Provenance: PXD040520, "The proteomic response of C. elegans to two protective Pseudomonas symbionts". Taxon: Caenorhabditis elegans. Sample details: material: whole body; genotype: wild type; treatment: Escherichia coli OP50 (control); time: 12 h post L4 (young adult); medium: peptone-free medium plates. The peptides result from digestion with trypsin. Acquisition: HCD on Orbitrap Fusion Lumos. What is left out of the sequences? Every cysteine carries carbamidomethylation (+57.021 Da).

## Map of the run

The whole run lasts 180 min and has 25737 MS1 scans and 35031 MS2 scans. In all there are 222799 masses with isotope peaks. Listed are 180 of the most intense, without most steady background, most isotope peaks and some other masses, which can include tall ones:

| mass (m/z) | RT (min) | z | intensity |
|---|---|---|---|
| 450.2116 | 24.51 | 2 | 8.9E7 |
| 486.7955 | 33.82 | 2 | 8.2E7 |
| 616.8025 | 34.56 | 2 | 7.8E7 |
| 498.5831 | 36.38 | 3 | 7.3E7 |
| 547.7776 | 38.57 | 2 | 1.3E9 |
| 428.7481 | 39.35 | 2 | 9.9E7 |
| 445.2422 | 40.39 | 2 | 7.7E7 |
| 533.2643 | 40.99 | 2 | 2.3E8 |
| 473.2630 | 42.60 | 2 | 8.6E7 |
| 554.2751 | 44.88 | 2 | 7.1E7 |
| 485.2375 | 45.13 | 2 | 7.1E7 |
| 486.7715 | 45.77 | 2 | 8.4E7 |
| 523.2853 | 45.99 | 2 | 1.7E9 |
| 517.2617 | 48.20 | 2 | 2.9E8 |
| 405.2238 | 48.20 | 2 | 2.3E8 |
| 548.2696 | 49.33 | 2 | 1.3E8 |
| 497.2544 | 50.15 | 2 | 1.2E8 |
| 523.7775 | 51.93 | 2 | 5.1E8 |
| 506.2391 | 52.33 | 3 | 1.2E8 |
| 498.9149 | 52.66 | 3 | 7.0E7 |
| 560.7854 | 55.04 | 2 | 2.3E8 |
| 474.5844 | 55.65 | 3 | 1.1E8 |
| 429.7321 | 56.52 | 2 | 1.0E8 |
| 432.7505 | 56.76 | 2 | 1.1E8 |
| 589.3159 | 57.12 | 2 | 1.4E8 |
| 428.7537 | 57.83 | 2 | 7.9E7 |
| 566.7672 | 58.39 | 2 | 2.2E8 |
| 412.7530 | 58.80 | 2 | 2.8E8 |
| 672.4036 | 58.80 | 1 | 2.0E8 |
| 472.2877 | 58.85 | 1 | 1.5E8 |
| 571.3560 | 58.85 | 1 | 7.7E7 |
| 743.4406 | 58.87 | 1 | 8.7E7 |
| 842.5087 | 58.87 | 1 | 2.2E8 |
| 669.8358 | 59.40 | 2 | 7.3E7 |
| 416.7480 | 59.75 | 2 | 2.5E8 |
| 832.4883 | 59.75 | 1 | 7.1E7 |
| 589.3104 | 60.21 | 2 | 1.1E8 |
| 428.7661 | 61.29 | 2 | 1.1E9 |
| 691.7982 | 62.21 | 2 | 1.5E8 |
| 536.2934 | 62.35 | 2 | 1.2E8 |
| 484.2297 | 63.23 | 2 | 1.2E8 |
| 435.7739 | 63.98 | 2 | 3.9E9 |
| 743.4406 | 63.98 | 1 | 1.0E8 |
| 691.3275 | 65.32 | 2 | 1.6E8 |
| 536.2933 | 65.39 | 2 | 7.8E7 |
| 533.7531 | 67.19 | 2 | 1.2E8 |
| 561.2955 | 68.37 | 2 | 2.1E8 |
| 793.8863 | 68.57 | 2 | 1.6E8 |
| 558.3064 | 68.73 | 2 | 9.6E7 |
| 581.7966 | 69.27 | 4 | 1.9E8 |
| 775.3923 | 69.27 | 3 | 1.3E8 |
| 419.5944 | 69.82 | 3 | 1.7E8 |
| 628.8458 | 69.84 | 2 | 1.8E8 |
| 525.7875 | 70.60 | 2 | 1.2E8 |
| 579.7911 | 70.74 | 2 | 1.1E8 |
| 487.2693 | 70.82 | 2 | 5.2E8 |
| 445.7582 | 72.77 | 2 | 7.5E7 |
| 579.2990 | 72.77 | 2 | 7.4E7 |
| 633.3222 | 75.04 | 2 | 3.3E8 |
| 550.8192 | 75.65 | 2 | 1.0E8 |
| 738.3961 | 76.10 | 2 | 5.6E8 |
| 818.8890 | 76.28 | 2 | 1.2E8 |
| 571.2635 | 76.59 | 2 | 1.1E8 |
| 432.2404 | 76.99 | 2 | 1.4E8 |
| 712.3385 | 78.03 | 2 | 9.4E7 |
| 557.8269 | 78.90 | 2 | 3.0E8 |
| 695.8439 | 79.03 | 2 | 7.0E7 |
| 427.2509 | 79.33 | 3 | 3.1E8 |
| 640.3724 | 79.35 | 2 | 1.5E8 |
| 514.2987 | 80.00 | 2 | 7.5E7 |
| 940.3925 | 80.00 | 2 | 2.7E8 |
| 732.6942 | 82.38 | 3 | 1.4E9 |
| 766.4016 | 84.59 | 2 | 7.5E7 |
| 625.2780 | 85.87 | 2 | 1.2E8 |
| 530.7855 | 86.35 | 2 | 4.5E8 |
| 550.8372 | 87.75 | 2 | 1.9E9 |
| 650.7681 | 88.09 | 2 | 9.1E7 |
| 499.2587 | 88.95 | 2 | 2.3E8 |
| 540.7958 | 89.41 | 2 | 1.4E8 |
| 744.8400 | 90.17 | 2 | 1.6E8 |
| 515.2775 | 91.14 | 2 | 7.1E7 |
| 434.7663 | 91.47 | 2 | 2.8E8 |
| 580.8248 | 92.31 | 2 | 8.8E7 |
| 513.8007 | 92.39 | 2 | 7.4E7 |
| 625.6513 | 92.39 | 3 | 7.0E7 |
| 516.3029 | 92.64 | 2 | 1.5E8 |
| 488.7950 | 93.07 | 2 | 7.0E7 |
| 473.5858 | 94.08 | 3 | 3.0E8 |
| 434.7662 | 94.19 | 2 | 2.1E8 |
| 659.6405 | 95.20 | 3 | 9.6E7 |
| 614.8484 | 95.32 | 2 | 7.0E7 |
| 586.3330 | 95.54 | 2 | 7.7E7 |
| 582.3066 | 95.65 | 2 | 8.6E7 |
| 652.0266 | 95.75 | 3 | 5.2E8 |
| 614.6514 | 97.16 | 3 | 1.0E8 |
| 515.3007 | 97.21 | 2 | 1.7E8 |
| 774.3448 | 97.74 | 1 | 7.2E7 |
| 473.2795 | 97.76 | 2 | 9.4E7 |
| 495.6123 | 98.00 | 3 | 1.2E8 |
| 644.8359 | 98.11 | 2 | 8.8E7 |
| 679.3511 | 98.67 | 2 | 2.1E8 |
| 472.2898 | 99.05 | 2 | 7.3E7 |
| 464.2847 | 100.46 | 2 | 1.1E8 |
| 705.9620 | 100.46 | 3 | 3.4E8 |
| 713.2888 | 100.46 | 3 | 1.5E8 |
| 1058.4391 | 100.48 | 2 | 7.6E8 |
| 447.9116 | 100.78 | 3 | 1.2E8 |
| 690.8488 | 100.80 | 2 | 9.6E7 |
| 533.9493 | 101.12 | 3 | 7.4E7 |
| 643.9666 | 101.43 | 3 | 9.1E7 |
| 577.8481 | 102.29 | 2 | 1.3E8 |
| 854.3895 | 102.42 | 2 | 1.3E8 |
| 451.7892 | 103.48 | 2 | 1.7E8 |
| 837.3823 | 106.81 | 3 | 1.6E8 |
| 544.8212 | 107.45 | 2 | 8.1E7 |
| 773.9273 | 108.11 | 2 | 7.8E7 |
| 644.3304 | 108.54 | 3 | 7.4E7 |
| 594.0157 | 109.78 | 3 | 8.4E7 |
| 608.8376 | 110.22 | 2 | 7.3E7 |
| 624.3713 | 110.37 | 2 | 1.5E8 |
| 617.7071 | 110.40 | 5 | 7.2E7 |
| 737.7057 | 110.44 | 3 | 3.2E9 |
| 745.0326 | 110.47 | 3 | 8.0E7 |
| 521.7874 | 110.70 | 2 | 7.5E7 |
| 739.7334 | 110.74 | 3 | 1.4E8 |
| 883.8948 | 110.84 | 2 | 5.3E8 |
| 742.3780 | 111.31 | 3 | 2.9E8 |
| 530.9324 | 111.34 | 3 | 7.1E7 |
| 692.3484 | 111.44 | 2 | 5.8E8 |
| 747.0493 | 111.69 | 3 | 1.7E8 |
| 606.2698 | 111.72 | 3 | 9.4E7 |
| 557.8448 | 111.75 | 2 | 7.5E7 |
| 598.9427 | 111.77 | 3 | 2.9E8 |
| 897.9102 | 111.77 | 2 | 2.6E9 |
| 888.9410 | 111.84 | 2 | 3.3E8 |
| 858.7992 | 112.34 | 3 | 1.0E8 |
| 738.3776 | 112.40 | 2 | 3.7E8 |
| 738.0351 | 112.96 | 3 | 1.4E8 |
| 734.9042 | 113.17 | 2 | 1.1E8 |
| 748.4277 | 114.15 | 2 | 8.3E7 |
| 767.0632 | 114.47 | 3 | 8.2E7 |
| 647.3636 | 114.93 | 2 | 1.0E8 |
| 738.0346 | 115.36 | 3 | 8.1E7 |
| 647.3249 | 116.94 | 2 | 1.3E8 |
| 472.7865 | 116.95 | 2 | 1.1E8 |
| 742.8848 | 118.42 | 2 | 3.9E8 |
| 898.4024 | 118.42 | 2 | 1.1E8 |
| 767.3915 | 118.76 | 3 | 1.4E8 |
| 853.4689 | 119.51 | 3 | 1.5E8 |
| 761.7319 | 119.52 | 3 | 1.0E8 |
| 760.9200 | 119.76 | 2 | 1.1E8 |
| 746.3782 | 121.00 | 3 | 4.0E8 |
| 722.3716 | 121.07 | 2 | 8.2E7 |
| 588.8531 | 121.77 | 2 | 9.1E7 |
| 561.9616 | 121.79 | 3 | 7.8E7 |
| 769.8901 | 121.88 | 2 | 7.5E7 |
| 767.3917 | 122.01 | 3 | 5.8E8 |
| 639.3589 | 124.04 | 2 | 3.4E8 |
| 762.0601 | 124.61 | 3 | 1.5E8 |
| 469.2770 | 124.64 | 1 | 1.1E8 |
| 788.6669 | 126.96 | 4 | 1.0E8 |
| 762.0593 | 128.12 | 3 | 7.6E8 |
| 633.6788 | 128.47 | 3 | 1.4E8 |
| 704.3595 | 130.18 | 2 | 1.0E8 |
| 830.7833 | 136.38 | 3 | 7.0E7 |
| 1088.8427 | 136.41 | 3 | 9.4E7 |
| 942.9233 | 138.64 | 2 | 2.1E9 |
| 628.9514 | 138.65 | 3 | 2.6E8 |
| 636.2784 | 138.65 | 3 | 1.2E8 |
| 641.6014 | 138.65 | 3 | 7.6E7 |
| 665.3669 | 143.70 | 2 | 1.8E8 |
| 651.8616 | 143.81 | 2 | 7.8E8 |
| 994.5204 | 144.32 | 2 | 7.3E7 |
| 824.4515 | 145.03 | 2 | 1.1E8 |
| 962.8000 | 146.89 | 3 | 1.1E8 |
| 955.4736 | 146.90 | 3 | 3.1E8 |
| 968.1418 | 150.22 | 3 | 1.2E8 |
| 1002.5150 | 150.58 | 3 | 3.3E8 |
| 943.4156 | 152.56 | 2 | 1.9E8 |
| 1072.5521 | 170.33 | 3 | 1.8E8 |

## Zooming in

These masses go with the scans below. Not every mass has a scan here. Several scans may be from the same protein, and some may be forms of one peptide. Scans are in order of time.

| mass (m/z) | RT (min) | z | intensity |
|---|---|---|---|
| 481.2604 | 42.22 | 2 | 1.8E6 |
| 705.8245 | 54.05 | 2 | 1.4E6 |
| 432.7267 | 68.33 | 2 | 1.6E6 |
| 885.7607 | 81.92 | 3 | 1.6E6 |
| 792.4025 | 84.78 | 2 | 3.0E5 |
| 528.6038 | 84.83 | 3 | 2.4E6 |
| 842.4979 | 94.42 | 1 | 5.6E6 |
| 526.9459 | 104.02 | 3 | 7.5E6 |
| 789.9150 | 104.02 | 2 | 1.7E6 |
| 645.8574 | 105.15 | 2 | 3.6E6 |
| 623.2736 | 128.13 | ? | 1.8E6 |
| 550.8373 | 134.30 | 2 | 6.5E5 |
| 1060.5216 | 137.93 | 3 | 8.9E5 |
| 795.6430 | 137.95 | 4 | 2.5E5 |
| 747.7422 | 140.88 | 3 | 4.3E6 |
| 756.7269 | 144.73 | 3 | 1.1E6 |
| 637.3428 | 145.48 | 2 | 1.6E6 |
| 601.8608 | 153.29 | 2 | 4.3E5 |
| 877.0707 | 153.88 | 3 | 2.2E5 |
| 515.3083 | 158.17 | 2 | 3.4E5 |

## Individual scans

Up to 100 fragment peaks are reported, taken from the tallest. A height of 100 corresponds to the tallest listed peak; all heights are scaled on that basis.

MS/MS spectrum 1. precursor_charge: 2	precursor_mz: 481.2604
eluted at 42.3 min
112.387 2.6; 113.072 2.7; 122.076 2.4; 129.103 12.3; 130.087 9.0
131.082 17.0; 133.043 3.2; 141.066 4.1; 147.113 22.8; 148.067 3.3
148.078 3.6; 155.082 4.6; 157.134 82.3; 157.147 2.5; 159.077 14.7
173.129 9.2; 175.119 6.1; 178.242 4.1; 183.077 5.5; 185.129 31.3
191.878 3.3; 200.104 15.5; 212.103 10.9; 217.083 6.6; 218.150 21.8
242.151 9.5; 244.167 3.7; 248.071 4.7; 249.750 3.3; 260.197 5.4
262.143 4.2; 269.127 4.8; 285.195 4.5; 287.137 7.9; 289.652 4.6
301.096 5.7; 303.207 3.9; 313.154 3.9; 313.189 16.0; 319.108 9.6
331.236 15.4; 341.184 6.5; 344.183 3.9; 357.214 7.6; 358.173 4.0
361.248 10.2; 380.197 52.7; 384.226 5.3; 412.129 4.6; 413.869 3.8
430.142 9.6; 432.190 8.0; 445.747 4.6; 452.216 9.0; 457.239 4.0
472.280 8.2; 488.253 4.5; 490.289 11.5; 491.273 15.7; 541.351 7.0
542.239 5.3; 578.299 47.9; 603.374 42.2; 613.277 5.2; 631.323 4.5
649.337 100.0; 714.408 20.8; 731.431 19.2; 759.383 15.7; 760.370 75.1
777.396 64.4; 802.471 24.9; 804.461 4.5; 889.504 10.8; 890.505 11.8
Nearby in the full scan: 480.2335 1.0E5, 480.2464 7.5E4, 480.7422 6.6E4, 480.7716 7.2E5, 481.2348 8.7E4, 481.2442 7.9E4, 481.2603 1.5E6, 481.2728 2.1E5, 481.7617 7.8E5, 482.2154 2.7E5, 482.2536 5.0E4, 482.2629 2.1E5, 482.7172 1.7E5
Call: ALQASCLAK
Confidence: confident
Peak labels: 147.113: y1, 218.150: y2, 331.236: y3, 491.273: y4, 578.299: y5, 289.652: y5²⁺, 649.337: y6, 777.396: y7, 445.747: y8²⁺, 185.129: b2, 313.189: b3, 384.226: b4, 129.103: y1-H2O, 130.087: y1-NH3, 631.323: y6-H2O, 759.383: y7-H2O, 760.370: y7-NH3, 380.197: y7-H2O²⁺, 613.277: b6-H2O, 157.134: a2, 285.195: a3, 131.082: internal AS-CO, 141.066: internal AS-H2O, 159.077: internal AS, 200.104: internal QA, 242.151: internal LQ, 248.071: internal SC, 269.127: internal QAS-H2O, 287.137: internal QAS, 301.096: internal ASC-H2O, 319.108: internal ASC, 432.190: internal ASCL, 133.043: imm C(cam)

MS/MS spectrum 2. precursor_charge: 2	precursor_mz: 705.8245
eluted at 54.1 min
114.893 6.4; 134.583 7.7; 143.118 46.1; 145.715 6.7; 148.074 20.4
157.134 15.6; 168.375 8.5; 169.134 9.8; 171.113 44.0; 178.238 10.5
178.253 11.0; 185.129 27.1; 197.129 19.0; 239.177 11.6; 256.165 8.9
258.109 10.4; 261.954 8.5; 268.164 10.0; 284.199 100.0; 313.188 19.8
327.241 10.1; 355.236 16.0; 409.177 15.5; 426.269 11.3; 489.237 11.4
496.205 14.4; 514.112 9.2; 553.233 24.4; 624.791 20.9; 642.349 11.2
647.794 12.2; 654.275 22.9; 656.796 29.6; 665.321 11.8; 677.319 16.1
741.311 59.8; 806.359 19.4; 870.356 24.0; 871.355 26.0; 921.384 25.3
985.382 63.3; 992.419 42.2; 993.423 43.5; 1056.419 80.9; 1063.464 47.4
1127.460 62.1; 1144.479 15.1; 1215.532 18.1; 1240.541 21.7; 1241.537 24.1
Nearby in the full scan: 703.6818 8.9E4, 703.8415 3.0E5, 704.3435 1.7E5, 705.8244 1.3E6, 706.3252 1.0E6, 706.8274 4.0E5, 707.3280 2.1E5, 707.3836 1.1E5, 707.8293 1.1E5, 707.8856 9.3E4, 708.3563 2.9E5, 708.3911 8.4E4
Call: GILAADESTGSM[Oxidation]DK
Confidence: confident
Peak labels: 409.177: y3, 496.205: y4, 553.233: y5, 654.275: y6, 741.311: y7, 870.356: y8, 985.382: y9, 1056.419: y10, 1127.460: y11, 1240.541: y12, 677.319: y13²⁺, 171.113: b2, 284.199: b3, 355.236: b4, 426.269: b5, 806.359: y8-CH4SO, 921.384: y9-CH4SO, 992.419: y10-CH4SO, 1063.464: y11-CH4SO, 143.118: a2, 327.241: a4, 157.134: internal LA-CO, 185.129: internal LA, 256.165: internal LAA, 258.109: internal AAD, 871.355: y8 iso1, 993.423: y10-CH4SO iso1, 1241.537: y12 iso1

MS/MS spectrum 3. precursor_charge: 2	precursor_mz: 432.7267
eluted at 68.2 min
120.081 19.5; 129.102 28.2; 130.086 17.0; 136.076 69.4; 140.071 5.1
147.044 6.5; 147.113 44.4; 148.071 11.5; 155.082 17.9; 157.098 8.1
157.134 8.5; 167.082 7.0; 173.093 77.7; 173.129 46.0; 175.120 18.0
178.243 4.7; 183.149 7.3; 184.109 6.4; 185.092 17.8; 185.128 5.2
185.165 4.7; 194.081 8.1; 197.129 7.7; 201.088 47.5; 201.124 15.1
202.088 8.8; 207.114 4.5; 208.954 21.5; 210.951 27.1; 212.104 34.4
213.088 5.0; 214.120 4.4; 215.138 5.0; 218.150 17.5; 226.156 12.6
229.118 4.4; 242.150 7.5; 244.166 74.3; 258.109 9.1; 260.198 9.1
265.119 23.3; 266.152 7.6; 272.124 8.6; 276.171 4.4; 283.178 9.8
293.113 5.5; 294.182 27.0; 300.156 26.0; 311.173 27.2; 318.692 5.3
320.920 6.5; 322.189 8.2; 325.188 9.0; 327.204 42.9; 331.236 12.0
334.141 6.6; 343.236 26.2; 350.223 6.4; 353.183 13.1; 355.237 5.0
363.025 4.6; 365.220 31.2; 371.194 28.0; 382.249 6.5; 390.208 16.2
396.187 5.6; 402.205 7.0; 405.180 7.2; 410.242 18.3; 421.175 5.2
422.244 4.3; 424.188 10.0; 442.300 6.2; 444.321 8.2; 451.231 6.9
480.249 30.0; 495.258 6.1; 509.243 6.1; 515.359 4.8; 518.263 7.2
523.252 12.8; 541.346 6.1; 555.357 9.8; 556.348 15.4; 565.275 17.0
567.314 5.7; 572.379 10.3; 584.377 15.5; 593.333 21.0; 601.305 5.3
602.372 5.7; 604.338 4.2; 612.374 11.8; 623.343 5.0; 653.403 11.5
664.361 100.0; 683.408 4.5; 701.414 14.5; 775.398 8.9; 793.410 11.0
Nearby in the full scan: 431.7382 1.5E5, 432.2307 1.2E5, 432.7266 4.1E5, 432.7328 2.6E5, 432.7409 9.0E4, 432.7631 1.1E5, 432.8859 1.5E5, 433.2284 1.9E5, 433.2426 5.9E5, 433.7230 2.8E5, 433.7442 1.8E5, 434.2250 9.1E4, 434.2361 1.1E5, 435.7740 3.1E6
Call: AEALDAFK
Confidence: confident
Peak labels: 147.113: y1, 294.182: y2, 365.220: y3, 480.249: y4, 593.333: y5, 664.361: y6, 793.410: y7, 201.088: b2, 272.124: b3, 129.102: y1-H2O, 130.086: y1-NH3, 276.171: y2-H2O, 775.398: y7-H2O, 173.093: a2, 300.156: internal ALD, 334.141: internal DAF, 371.194: internal ALDA, 120.081: imm F

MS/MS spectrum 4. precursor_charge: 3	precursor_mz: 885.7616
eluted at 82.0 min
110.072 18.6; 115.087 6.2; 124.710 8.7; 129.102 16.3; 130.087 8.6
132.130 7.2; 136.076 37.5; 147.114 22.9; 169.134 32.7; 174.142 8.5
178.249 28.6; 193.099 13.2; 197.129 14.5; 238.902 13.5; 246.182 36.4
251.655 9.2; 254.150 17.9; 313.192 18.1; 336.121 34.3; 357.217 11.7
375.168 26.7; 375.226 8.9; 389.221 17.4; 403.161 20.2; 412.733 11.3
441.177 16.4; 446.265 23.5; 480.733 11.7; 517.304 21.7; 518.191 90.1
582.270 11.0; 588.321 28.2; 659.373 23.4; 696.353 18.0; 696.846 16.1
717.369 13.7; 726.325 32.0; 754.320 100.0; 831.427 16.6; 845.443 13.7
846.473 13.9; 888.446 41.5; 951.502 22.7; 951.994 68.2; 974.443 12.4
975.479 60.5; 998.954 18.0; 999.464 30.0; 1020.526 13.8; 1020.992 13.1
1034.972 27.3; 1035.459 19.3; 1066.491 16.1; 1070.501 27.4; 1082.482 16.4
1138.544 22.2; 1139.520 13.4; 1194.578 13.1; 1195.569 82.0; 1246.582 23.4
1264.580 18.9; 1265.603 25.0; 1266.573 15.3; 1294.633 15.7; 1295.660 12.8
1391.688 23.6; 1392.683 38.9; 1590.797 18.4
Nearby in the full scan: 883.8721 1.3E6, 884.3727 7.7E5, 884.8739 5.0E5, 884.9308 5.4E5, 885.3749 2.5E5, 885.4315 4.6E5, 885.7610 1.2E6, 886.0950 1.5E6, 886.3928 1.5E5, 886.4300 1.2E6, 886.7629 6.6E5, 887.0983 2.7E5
Call: [Gln->pyro-Glu]-QAGYDVHPSKPTPVGYSGGDAAAAEVK
Confidence: confident
Peak labels: 147.114: y1, 246.182: y2, 375.226: y3, 446.265: y4, 517.304: y5, 659.373: y7, 831.427: y9, 888.446: y10, 975.479: y11, 1138.544: y12, 1195.569: y13, 1294.633: y14, 1391.688: y15, 696.353: y15²⁺, 951.502: y20²⁺, 403.161: b4, 518.191: b5, 754.320: b7, 1066.491: b10, 582.270: b11²⁺, 1264.580: b12, 998.954: b20²⁺, 129.102: y1-H2O, 130.087: y1-NH3, 357.217: y3-H2O, 1246.582: b12-H2O, 375.168: a4, 726.325: a7, 169.134: internal PV-CO, 197.129: internal PV, 254.150: internal PVG, 336.121: internal GYD, 110.072: imm H, 136.076: imm Y, 999.464: b20²⁺ iso1, 1392.683: y15 iso1

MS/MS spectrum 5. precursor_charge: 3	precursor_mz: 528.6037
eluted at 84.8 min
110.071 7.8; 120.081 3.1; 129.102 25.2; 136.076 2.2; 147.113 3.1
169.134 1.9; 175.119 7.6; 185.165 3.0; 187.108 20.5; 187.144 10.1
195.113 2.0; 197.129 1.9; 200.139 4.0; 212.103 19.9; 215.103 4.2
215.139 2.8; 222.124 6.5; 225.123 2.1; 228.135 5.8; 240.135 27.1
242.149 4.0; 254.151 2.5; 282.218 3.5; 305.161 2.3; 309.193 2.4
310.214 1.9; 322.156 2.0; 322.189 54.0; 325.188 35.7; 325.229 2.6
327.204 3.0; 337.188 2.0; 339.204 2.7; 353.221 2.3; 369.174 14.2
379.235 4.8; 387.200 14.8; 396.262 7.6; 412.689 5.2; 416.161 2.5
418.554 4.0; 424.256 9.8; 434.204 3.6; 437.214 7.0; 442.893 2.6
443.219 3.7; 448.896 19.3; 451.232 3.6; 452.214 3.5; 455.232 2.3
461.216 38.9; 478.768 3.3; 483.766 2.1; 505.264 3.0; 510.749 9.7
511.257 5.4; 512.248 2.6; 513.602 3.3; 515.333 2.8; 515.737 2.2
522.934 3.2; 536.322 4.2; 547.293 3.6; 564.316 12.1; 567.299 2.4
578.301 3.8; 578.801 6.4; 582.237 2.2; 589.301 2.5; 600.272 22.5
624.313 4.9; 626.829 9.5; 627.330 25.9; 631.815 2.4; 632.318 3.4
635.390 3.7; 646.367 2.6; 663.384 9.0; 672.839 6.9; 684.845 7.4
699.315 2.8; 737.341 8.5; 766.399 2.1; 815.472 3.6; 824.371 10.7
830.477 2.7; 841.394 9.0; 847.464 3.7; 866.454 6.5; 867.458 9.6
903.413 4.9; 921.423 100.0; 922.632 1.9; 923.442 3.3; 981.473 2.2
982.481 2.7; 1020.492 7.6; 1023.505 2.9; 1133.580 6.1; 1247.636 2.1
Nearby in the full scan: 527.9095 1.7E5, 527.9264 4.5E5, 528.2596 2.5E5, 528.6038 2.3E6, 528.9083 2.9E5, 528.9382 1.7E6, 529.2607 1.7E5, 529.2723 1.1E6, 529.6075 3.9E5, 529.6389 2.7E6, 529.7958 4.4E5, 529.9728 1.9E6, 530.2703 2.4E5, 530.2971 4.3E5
Call: [Gln->pyro-Glu]-QKPNLVPSHYDFR
Confidence: confident
Peak labels: 175.119: y1, 322.189: y2, 437.214: y3, 737.341: y5, 369.174: y5²⁺, 824.371: y6, 412.689: y6²⁺, 921.423: y7, 461.216: y7²⁺, 1020.492: y8, 510.749: y8²⁺, 1133.580: y9, 624.313: y10²⁺, 672.839: y11²⁺, 448.896: y11³⁺, 240.135: b2, 337.188: b3, 451.232: b4, 564.316: b5, 663.384: b6, 847.464: b8, 631.815: b11²⁺, 305.161: y2-NH3, 903.413: y7-H2O, 452.214: y7-H2O²⁺, 222.124: b2-H2O, 434.204: b4-NH3, 547.293: b5-NH3, 483.766: b9-H2O²⁺, 309.193: a3, 536.322: a5, 635.390: a6, 522.934: parent-NH3³⁺, 169.134: internal VP-CO, 197.129: internal VP, 200.139: internal NL-CO, 212.103: internal PN, 228.135: internal NL, 310.214: internal LVP, 325.188: internal PNL, 327.204: internal NLV, 424.256: internal PNLV, 110.071: imm H, 120.081: imm F, 136.076: imm Y, 632.318: b11²⁺ iso1

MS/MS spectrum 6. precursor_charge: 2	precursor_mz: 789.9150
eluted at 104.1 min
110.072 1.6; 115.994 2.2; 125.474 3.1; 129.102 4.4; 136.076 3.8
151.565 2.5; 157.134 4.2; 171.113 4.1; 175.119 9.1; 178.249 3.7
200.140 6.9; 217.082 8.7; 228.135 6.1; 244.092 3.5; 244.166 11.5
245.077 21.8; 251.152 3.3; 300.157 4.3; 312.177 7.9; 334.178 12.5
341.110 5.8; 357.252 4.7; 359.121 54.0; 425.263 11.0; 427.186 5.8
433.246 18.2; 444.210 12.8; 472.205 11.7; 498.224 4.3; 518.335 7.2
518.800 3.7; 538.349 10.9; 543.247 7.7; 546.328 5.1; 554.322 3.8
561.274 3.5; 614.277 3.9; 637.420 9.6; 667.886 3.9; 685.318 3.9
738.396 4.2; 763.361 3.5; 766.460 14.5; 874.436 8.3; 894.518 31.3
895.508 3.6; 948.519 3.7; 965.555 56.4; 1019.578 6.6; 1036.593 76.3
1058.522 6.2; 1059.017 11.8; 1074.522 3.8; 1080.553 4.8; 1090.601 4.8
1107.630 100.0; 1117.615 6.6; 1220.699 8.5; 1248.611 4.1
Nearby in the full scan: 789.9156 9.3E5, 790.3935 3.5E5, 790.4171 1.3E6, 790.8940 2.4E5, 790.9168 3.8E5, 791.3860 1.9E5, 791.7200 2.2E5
Call: DENIAAAQEVLLHR
Confidence: confident
Peak labels: 175.119: y1, 312.177: y2, 425.263: y3, 538.349: y4, 637.420: y5, 766.460: y6, 894.518: y7, 965.555: y8, 1036.593: y9, 518.800: y9²⁺, 1107.630: y10, 554.322: y10²⁺, 667.886: y12²⁺, 245.077: b2, 359.121: b3, 472.205: b4, 543.247: b5, 614.277: b6, 685.318: b7, 1090.601: y10-NH3, 341.110: b3-H2O, 217.082: a2, 444.210: a4, 200.140: internal NI-CO, 228.135: internal NI, 244.092: internal EN, 251.152: internal LH, 110.072: imm H

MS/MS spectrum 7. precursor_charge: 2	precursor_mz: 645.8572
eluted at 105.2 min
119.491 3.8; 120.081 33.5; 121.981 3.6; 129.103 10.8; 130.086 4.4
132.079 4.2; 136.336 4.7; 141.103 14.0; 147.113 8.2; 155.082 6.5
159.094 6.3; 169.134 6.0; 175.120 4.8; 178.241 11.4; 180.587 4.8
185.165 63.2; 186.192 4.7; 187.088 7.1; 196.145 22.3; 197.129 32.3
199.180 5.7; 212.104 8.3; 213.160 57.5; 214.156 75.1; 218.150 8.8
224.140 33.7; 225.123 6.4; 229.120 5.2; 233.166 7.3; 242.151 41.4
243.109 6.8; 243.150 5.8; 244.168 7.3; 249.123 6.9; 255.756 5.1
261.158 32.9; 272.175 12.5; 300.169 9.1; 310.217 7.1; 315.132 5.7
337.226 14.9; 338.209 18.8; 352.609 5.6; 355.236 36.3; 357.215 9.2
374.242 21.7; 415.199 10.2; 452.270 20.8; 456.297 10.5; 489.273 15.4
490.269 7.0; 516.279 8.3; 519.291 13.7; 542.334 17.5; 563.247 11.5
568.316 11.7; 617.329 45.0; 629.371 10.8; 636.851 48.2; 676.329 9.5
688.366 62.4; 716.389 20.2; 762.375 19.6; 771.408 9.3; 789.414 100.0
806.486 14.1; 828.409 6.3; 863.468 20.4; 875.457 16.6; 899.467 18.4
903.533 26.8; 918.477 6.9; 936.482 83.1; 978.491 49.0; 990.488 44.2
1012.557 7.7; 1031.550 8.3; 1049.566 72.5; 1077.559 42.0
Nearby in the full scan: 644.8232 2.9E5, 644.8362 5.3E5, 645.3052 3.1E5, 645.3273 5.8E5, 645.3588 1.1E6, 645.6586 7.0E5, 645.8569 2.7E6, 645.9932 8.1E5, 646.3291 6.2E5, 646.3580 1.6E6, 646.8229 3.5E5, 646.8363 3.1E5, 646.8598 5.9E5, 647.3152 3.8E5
Call: QLLFTAGADLNK
Confidence: confident
Peak labels: 147.113: y1, 261.158: y2, 374.242: y3, 489.273: y4, 617.329: y6, 688.366: y7, 789.414: y8, 936.482: y9, 1049.566: y10, 242.151: b2, 355.236: b3, 129.103: y1-H2O, 130.086: y1-NH3, 357.215: y3-NH3, 771.408: y8-H2O, 918.477: y9-H2O, 1031.550: y10-H2O, 516.279: y10-H2O²⁺, 224.140: b2-H2O, 225.123: b2-NH3, 337.226: b3-H2O, 338.209: b3-NH3, 899.467: b9-H2O, 1012.557: b10-H2O, 214.156: a2, 636.851: parent-H2O²⁺, 229.120: internal DL, 249.123: internal FT, 315.132: internal AGAD, 120.081: imm F

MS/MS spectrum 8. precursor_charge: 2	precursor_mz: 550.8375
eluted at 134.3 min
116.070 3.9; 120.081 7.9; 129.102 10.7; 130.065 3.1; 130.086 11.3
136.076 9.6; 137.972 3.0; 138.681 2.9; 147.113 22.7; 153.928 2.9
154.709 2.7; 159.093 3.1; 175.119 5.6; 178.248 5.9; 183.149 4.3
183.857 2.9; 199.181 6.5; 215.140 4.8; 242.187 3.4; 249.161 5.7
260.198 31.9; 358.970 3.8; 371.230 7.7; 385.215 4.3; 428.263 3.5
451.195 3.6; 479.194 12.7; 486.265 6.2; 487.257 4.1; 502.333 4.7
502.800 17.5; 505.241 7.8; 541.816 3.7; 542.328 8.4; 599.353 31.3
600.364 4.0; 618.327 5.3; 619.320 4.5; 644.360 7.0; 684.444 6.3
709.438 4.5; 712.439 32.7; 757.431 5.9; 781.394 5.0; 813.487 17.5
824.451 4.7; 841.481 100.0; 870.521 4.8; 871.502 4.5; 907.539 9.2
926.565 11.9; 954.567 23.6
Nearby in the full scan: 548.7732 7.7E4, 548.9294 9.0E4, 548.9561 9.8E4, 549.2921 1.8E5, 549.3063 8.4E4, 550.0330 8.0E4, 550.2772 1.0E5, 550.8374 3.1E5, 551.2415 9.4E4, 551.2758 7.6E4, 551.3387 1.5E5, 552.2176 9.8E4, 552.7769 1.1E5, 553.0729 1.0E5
Call: EKLDIKNLK
Confidence: tentative
Peak labels: 147.113: y1, 260.198: y2, 502.333: y4, 371.230: b3, 841.481: b7, 954.567: b8, 129.102: y1-H2O, 130.086: y1-NH3, 242.187: y2-H2O, 712.439: y6-H2O, 824.451: b7-NH3, 813.487: a7, 926.565: a8, 542.328: parent-NH3²⁺

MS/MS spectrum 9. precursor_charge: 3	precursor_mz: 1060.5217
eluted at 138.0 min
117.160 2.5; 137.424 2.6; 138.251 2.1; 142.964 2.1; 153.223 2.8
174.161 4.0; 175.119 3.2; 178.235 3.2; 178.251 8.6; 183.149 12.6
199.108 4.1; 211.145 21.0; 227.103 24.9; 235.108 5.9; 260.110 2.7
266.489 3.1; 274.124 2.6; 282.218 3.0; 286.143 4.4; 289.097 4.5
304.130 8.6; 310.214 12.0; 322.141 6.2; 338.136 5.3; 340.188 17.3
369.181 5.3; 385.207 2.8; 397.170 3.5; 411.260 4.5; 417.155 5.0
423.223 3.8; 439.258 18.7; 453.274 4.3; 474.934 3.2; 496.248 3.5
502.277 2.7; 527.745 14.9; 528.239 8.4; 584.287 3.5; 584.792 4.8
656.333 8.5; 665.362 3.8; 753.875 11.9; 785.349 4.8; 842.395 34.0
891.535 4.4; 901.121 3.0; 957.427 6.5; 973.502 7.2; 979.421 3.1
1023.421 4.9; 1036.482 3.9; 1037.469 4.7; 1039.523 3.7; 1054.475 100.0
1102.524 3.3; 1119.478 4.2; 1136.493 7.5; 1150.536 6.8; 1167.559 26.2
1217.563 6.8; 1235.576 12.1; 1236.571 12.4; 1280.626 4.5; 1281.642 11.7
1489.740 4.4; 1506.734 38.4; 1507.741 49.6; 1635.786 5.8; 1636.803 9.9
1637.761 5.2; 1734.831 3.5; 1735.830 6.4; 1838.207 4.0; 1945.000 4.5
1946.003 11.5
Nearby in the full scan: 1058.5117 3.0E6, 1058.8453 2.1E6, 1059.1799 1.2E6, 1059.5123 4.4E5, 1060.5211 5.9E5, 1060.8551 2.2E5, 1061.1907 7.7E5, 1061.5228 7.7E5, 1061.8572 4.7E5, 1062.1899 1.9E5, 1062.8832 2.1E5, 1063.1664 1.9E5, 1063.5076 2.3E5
Call: YASICQQN[Deamidated]GLVPIVEPEILPDGEHCLAR
Confidence: fairly confident
Peak labels: 175.119: y1, 656.333: y5, 842.395: y7, 957.427: y8, 1054.475: y9, 527.745: y9²⁺, 1167.559: y10, 584.287: y10²⁺, 1280.626: y11, 1506.734: y13, 753.875: y13²⁺, 1635.786: y14, 1734.831: y15, 1945.000: y17, 235.108: b2, 322.141: b3, 1023.421: b9, 1136.493: b10, 1235.576: b11, 1150.536: y10-NH3, 304.130: b3-H2O, 1119.478: b10-NH3, 1217.563: b11-H2O, 183.149: internal PI-CO, 199.108: internal EP-CO, 211.145: internal PI, 227.103: internal EP, 274.124: internal IC, 286.143: internal N[Deamidated]GL, 289.097: internal CQ, 310.214: internal LVP, 340.188: internal PEI, 385.207: internal N[Deamidated]GLV, 417.155: internal CQQ, 439.258: internal PIVE, 453.274: internal PEIL, 584.792: y10²⁺ iso1, 1236.571: b11 iso1, 1507.741: y13 iso1, 1636.803: y14 iso1, 1735.830: y15 iso1

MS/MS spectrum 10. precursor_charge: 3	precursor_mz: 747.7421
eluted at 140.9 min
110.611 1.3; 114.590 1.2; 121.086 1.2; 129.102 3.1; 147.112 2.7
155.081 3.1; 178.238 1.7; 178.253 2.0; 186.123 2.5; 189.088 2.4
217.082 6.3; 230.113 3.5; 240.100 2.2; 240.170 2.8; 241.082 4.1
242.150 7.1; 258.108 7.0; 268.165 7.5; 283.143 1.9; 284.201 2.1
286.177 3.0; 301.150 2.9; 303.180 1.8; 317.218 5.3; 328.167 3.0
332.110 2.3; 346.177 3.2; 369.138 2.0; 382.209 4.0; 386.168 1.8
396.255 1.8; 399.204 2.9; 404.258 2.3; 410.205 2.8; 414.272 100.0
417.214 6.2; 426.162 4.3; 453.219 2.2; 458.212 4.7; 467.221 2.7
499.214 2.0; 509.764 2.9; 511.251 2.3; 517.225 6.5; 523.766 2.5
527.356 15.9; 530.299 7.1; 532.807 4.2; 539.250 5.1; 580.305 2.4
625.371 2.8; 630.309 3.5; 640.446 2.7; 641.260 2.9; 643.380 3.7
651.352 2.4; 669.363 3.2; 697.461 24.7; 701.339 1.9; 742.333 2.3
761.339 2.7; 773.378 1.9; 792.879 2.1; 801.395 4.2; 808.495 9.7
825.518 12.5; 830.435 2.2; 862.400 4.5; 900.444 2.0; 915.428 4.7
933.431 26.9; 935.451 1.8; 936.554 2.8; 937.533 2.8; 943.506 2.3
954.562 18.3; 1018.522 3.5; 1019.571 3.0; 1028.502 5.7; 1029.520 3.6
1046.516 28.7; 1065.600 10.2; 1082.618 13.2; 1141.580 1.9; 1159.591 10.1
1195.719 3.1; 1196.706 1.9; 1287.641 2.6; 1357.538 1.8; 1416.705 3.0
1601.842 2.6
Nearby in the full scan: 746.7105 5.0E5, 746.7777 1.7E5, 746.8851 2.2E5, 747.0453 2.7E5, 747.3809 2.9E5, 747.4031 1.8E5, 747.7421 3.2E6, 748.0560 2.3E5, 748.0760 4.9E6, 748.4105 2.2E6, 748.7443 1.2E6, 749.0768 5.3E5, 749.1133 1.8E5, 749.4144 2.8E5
Call: TDDGKPFTALLQEQGIIPGIK
Confidence: confident
Peak labels: 147.112: y1, 317.218: y3, 414.272: y4, 527.356: y5, 640.446: y6, 697.461: y7, 825.518: y8, 954.562: y9, 1082.618: y10, 1195.719: y11, 217.082: b2, 332.110: b3, 517.225: b5, 761.339: b7, 862.400: b8, 933.431: b9, 467.221: b9²⁺, 1046.516: b10, 523.766: b10²⁺, 1159.591: b11, 580.305: b11²⁺, 1287.641: b12, 1416.705: b13, 801.395: b15²⁺, 129.102: y1-H2O, 808.495: y8-NH3, 936.554: y9-H2O, 937.533: y9-NH3, 1065.600: y10-NH3, 532.807: y10-H2O²⁺, 499.214: b5-H2O, 915.428: b9-H2O, 458.212: b9-H2O²⁺, 1028.502: b10-H2O, 1141.580: b11-H2O, 792.879: b15-NH3²⁺, 189.088: a2, 1018.522: a10, 155.081: internal PG, 186.123: internal GK, 230.113: internal QE-CO, 240.100: internal QE-H2O, 242.150: internal LQ, 258.108: internal QE, 268.165: internal IPG, 286.177: internal TAL, 301.150: internal DGK, 328.167: internal PFT-H2O, 346.177: internal PFT, 386.168: internal QEQ, 417.214: internal PFTA, 530.299: internal PFTAL, 643.380: internal PFTALL

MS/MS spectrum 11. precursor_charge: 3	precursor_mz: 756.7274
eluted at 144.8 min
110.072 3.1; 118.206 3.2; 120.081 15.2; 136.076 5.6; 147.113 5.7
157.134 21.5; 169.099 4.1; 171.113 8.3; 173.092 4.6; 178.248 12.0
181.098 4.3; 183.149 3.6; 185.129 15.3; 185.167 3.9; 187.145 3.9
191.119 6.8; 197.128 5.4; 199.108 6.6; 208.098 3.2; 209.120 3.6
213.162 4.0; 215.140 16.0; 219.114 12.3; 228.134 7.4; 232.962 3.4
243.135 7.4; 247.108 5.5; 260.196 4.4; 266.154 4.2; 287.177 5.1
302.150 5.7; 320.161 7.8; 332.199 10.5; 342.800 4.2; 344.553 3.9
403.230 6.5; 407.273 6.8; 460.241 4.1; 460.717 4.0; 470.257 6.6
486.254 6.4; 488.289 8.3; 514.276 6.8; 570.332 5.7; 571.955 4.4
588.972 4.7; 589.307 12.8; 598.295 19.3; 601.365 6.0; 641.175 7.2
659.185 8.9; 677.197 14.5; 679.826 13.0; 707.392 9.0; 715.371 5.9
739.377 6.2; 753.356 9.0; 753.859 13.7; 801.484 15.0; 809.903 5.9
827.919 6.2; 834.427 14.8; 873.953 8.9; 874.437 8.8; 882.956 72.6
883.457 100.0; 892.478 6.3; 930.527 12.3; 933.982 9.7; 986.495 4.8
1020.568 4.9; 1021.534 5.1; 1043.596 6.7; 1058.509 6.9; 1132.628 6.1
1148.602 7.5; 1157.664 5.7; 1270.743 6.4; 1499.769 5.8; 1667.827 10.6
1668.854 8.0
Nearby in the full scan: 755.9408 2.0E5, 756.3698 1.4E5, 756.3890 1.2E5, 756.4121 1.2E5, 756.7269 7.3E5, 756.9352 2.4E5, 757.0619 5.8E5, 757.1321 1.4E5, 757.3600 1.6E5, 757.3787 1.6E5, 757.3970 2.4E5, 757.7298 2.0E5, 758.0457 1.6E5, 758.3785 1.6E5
Call: AIFATPPASTYQEALHYFLK
Confidence: confident
Peak labels: 147.113: y1, 260.196: y2, 407.273: y3, 570.332: y4, 707.392: y5, 1020.568: y8, 1148.602: y9, 1499.769: y12, 1667.827: y14, 834.427: y14²⁺, 882.956: y15²⁺, 185.129: b2, 332.199: b3, 403.230: b4, 873.953: y15-H2O²⁺, 874.437: y15-NH3²⁺, 157.134: a2, 302.150: internal FAT-H2O, 320.161: internal FAT, 110.072: imm H, 120.081: imm F, 136.076: imm Y, 883.457: y15²⁺ iso1

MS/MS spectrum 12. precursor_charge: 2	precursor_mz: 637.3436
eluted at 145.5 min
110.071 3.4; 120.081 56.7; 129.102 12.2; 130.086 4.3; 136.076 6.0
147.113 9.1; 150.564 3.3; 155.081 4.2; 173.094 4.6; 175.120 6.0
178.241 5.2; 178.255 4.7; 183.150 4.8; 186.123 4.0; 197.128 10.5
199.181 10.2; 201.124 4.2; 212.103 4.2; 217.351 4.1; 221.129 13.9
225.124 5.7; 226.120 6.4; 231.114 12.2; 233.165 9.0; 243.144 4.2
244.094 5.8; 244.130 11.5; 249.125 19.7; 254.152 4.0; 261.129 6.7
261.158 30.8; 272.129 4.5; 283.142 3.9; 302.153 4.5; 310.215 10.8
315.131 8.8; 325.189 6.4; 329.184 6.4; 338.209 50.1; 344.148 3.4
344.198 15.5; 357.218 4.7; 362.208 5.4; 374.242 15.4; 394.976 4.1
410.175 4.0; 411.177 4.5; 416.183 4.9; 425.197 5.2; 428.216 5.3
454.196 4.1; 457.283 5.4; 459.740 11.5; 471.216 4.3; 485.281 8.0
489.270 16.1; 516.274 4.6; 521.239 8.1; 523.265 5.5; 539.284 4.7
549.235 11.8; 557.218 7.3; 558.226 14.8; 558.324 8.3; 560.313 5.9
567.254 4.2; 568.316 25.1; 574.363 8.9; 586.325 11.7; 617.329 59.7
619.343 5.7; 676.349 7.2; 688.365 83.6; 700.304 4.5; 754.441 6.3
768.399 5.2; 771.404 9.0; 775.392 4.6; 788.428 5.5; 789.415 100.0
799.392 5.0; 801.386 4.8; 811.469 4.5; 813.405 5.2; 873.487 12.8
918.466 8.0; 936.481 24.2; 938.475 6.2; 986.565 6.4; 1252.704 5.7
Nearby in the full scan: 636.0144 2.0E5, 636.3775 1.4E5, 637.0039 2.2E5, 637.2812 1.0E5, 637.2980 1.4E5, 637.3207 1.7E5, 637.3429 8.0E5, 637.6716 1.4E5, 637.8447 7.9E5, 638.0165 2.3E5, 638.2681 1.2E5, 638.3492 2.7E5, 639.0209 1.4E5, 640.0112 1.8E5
Against scan 7, the neutral mass is about 17.03 Da lighter. The peaks in common include scan 7's y1, y2, y3, y4, y6, y7, y8 and y9. Shifted by that mass: scan 7's b2 to 225.124, b3 to 338.209.
Call: [Gln->pyro-Glu]-QLLFTAGADLNK
Confidence: confident
Peak labels: 147.113: y1, 261.158: y2, 374.242: y3, 489.270: y4, 560.313: y5, 617.329: y6, 688.365: y7, 789.415: y8, 936.481: y9, 225.124: b2, 338.209: b3, 485.281: b4, 586.325: b5, 129.102: y1-H2O, 130.086: y1-NH3, 243.144: y2-H2O, 244.130: y2-NH3, 357.218: y3-NH3, 771.404: y8-H2O, 918.466: y9-H2O, 459.740: y9-H2O²⁺, 568.316: b5-H2O, 768.399: b8-NH3, 197.128: a2, 310.215: a3, 457.283: a4, 155.081: internal TA-H2O, 173.094: internal TA, 221.129: internal FT-CO, 231.114: internal FT-H2O, 244.094: internal GAD, 249.125: internal FT, 315.131: internal AGAD, 344.198: internal LFT-H2O, 362.208: internal LFT, 120.081: imm F

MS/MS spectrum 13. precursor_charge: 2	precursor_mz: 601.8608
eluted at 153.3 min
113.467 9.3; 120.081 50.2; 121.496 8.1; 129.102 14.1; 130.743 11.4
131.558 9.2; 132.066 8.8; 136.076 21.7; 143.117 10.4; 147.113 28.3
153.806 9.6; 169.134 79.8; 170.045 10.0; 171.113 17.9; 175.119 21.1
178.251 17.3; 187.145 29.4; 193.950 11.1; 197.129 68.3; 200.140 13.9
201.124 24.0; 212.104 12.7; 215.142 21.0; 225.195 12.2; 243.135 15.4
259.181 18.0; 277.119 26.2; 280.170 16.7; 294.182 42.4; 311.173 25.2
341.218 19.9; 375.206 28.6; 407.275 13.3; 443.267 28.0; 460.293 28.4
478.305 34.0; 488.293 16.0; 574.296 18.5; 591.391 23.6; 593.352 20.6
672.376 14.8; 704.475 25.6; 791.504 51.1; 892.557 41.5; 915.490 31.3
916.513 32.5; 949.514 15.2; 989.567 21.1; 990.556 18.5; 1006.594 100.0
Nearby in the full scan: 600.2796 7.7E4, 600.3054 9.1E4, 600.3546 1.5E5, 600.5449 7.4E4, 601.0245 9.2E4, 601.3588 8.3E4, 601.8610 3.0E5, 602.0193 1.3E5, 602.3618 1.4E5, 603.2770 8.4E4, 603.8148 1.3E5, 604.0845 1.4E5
Call: not identified

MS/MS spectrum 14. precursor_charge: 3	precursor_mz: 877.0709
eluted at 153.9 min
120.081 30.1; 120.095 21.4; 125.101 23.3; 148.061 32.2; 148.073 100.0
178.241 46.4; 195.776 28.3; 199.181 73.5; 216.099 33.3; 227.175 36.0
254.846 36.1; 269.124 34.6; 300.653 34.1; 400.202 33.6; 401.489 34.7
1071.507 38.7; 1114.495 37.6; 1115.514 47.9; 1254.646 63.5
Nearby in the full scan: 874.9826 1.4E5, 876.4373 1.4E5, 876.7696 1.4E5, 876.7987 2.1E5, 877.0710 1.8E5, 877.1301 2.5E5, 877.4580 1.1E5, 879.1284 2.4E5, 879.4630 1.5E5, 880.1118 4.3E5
Call: unidentified

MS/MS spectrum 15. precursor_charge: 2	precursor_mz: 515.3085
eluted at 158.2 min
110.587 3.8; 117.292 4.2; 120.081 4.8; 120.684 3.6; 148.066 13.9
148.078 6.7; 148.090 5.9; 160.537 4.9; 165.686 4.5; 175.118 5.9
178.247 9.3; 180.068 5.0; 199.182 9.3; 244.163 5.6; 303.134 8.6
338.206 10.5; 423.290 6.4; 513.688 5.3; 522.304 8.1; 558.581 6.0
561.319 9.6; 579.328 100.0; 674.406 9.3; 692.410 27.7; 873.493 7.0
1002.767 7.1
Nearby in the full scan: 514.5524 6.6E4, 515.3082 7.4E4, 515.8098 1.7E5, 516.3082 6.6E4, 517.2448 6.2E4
Call: [Gln->pyro-Glu]-QLLIGTVFR
Confidence: confident
Peak labels: 175.118: y1, 522.304: y4, 579.328: y5, 692.410: y6, 338.206: b3, 561.319: y5-H2O, 674.406: y6-H2O, 120.081: imm F

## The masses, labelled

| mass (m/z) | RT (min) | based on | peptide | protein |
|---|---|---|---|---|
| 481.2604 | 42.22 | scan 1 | ALQASCLAK | aldo-1 |
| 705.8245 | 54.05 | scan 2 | GILAADESTGSM[Oxidation]DK | aldo-1 |
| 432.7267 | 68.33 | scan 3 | AEALDAFK | Regulator of microtubule dynamics protein 1 (O62216) |
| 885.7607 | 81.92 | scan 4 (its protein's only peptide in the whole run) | [Gln->pyro-Glu]-QAGYDVHPSKPTPVGYSGGDAAAAEVK | col-71 (rests on one peptide) |
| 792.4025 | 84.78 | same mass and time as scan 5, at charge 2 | [Gln->pyro-Glu]-QKPNLVPSHYDFR | cox-5b |
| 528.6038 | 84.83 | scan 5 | [Gln->pyro-Glu]-QKPNLVPSHYDFR | cox-5b |
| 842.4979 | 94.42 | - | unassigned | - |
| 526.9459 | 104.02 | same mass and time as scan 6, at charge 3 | DENIAAAQEVLLHR | aldo-1 |
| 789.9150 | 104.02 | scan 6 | DENIAAAQEVLLHR | aldo-1 |
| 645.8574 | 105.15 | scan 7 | QLLFTAGADLNK | aldo-1 |
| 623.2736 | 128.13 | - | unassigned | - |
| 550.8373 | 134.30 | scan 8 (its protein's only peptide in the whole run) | EKLDIKNLK (uncertain) | N-acetyl-D-glucosamine kinase (Q23195), if the peptide is right (rests on one peptide) |
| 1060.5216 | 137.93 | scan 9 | YASICQQN[Deamidated]GLVPIVEPEILPDGEHCLAR | aldo-1 |
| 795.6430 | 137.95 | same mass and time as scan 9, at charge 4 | YASICQQN[Deamidated]GLVPIVEPEILPDGEHCLAR | aldo-1 |
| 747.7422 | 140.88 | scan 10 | TDDGKPFTALLQEQGIIPGIK | aldo-1 |
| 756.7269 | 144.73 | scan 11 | AIFATPPASTYQEALHYFLK | Regulator of microtubule dynamics protein 1 (O62216) |
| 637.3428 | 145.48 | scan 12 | [Gln->pyro-Glu]-QLLFTAGADLNK | aldo-1 |
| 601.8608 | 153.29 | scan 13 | unassigned | - |
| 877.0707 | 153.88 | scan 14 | unassigned | - |
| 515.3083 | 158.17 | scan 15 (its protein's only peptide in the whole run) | [Gln->pyro-Glu]-QLLIGTVFR | poml-4 (rests on one peptide) |

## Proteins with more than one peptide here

- Scans 1, 2, 6, 7, 9, 10 and 12: 6 peptides of Fructose-bisphosphate aldolase 1 (aldo-1, P54216). These scans cover residues 29-42, 61-72, 88-108, 175-202, 307-315 and 320-333 of its 366 residues.
- Scans 3 and 11: 2 peptides of Regulator of microtubule dynamics protein 1 (CELE_F33H2.6, O62216). These scans cover residues 214-233 and 260-267 of its 301 residues.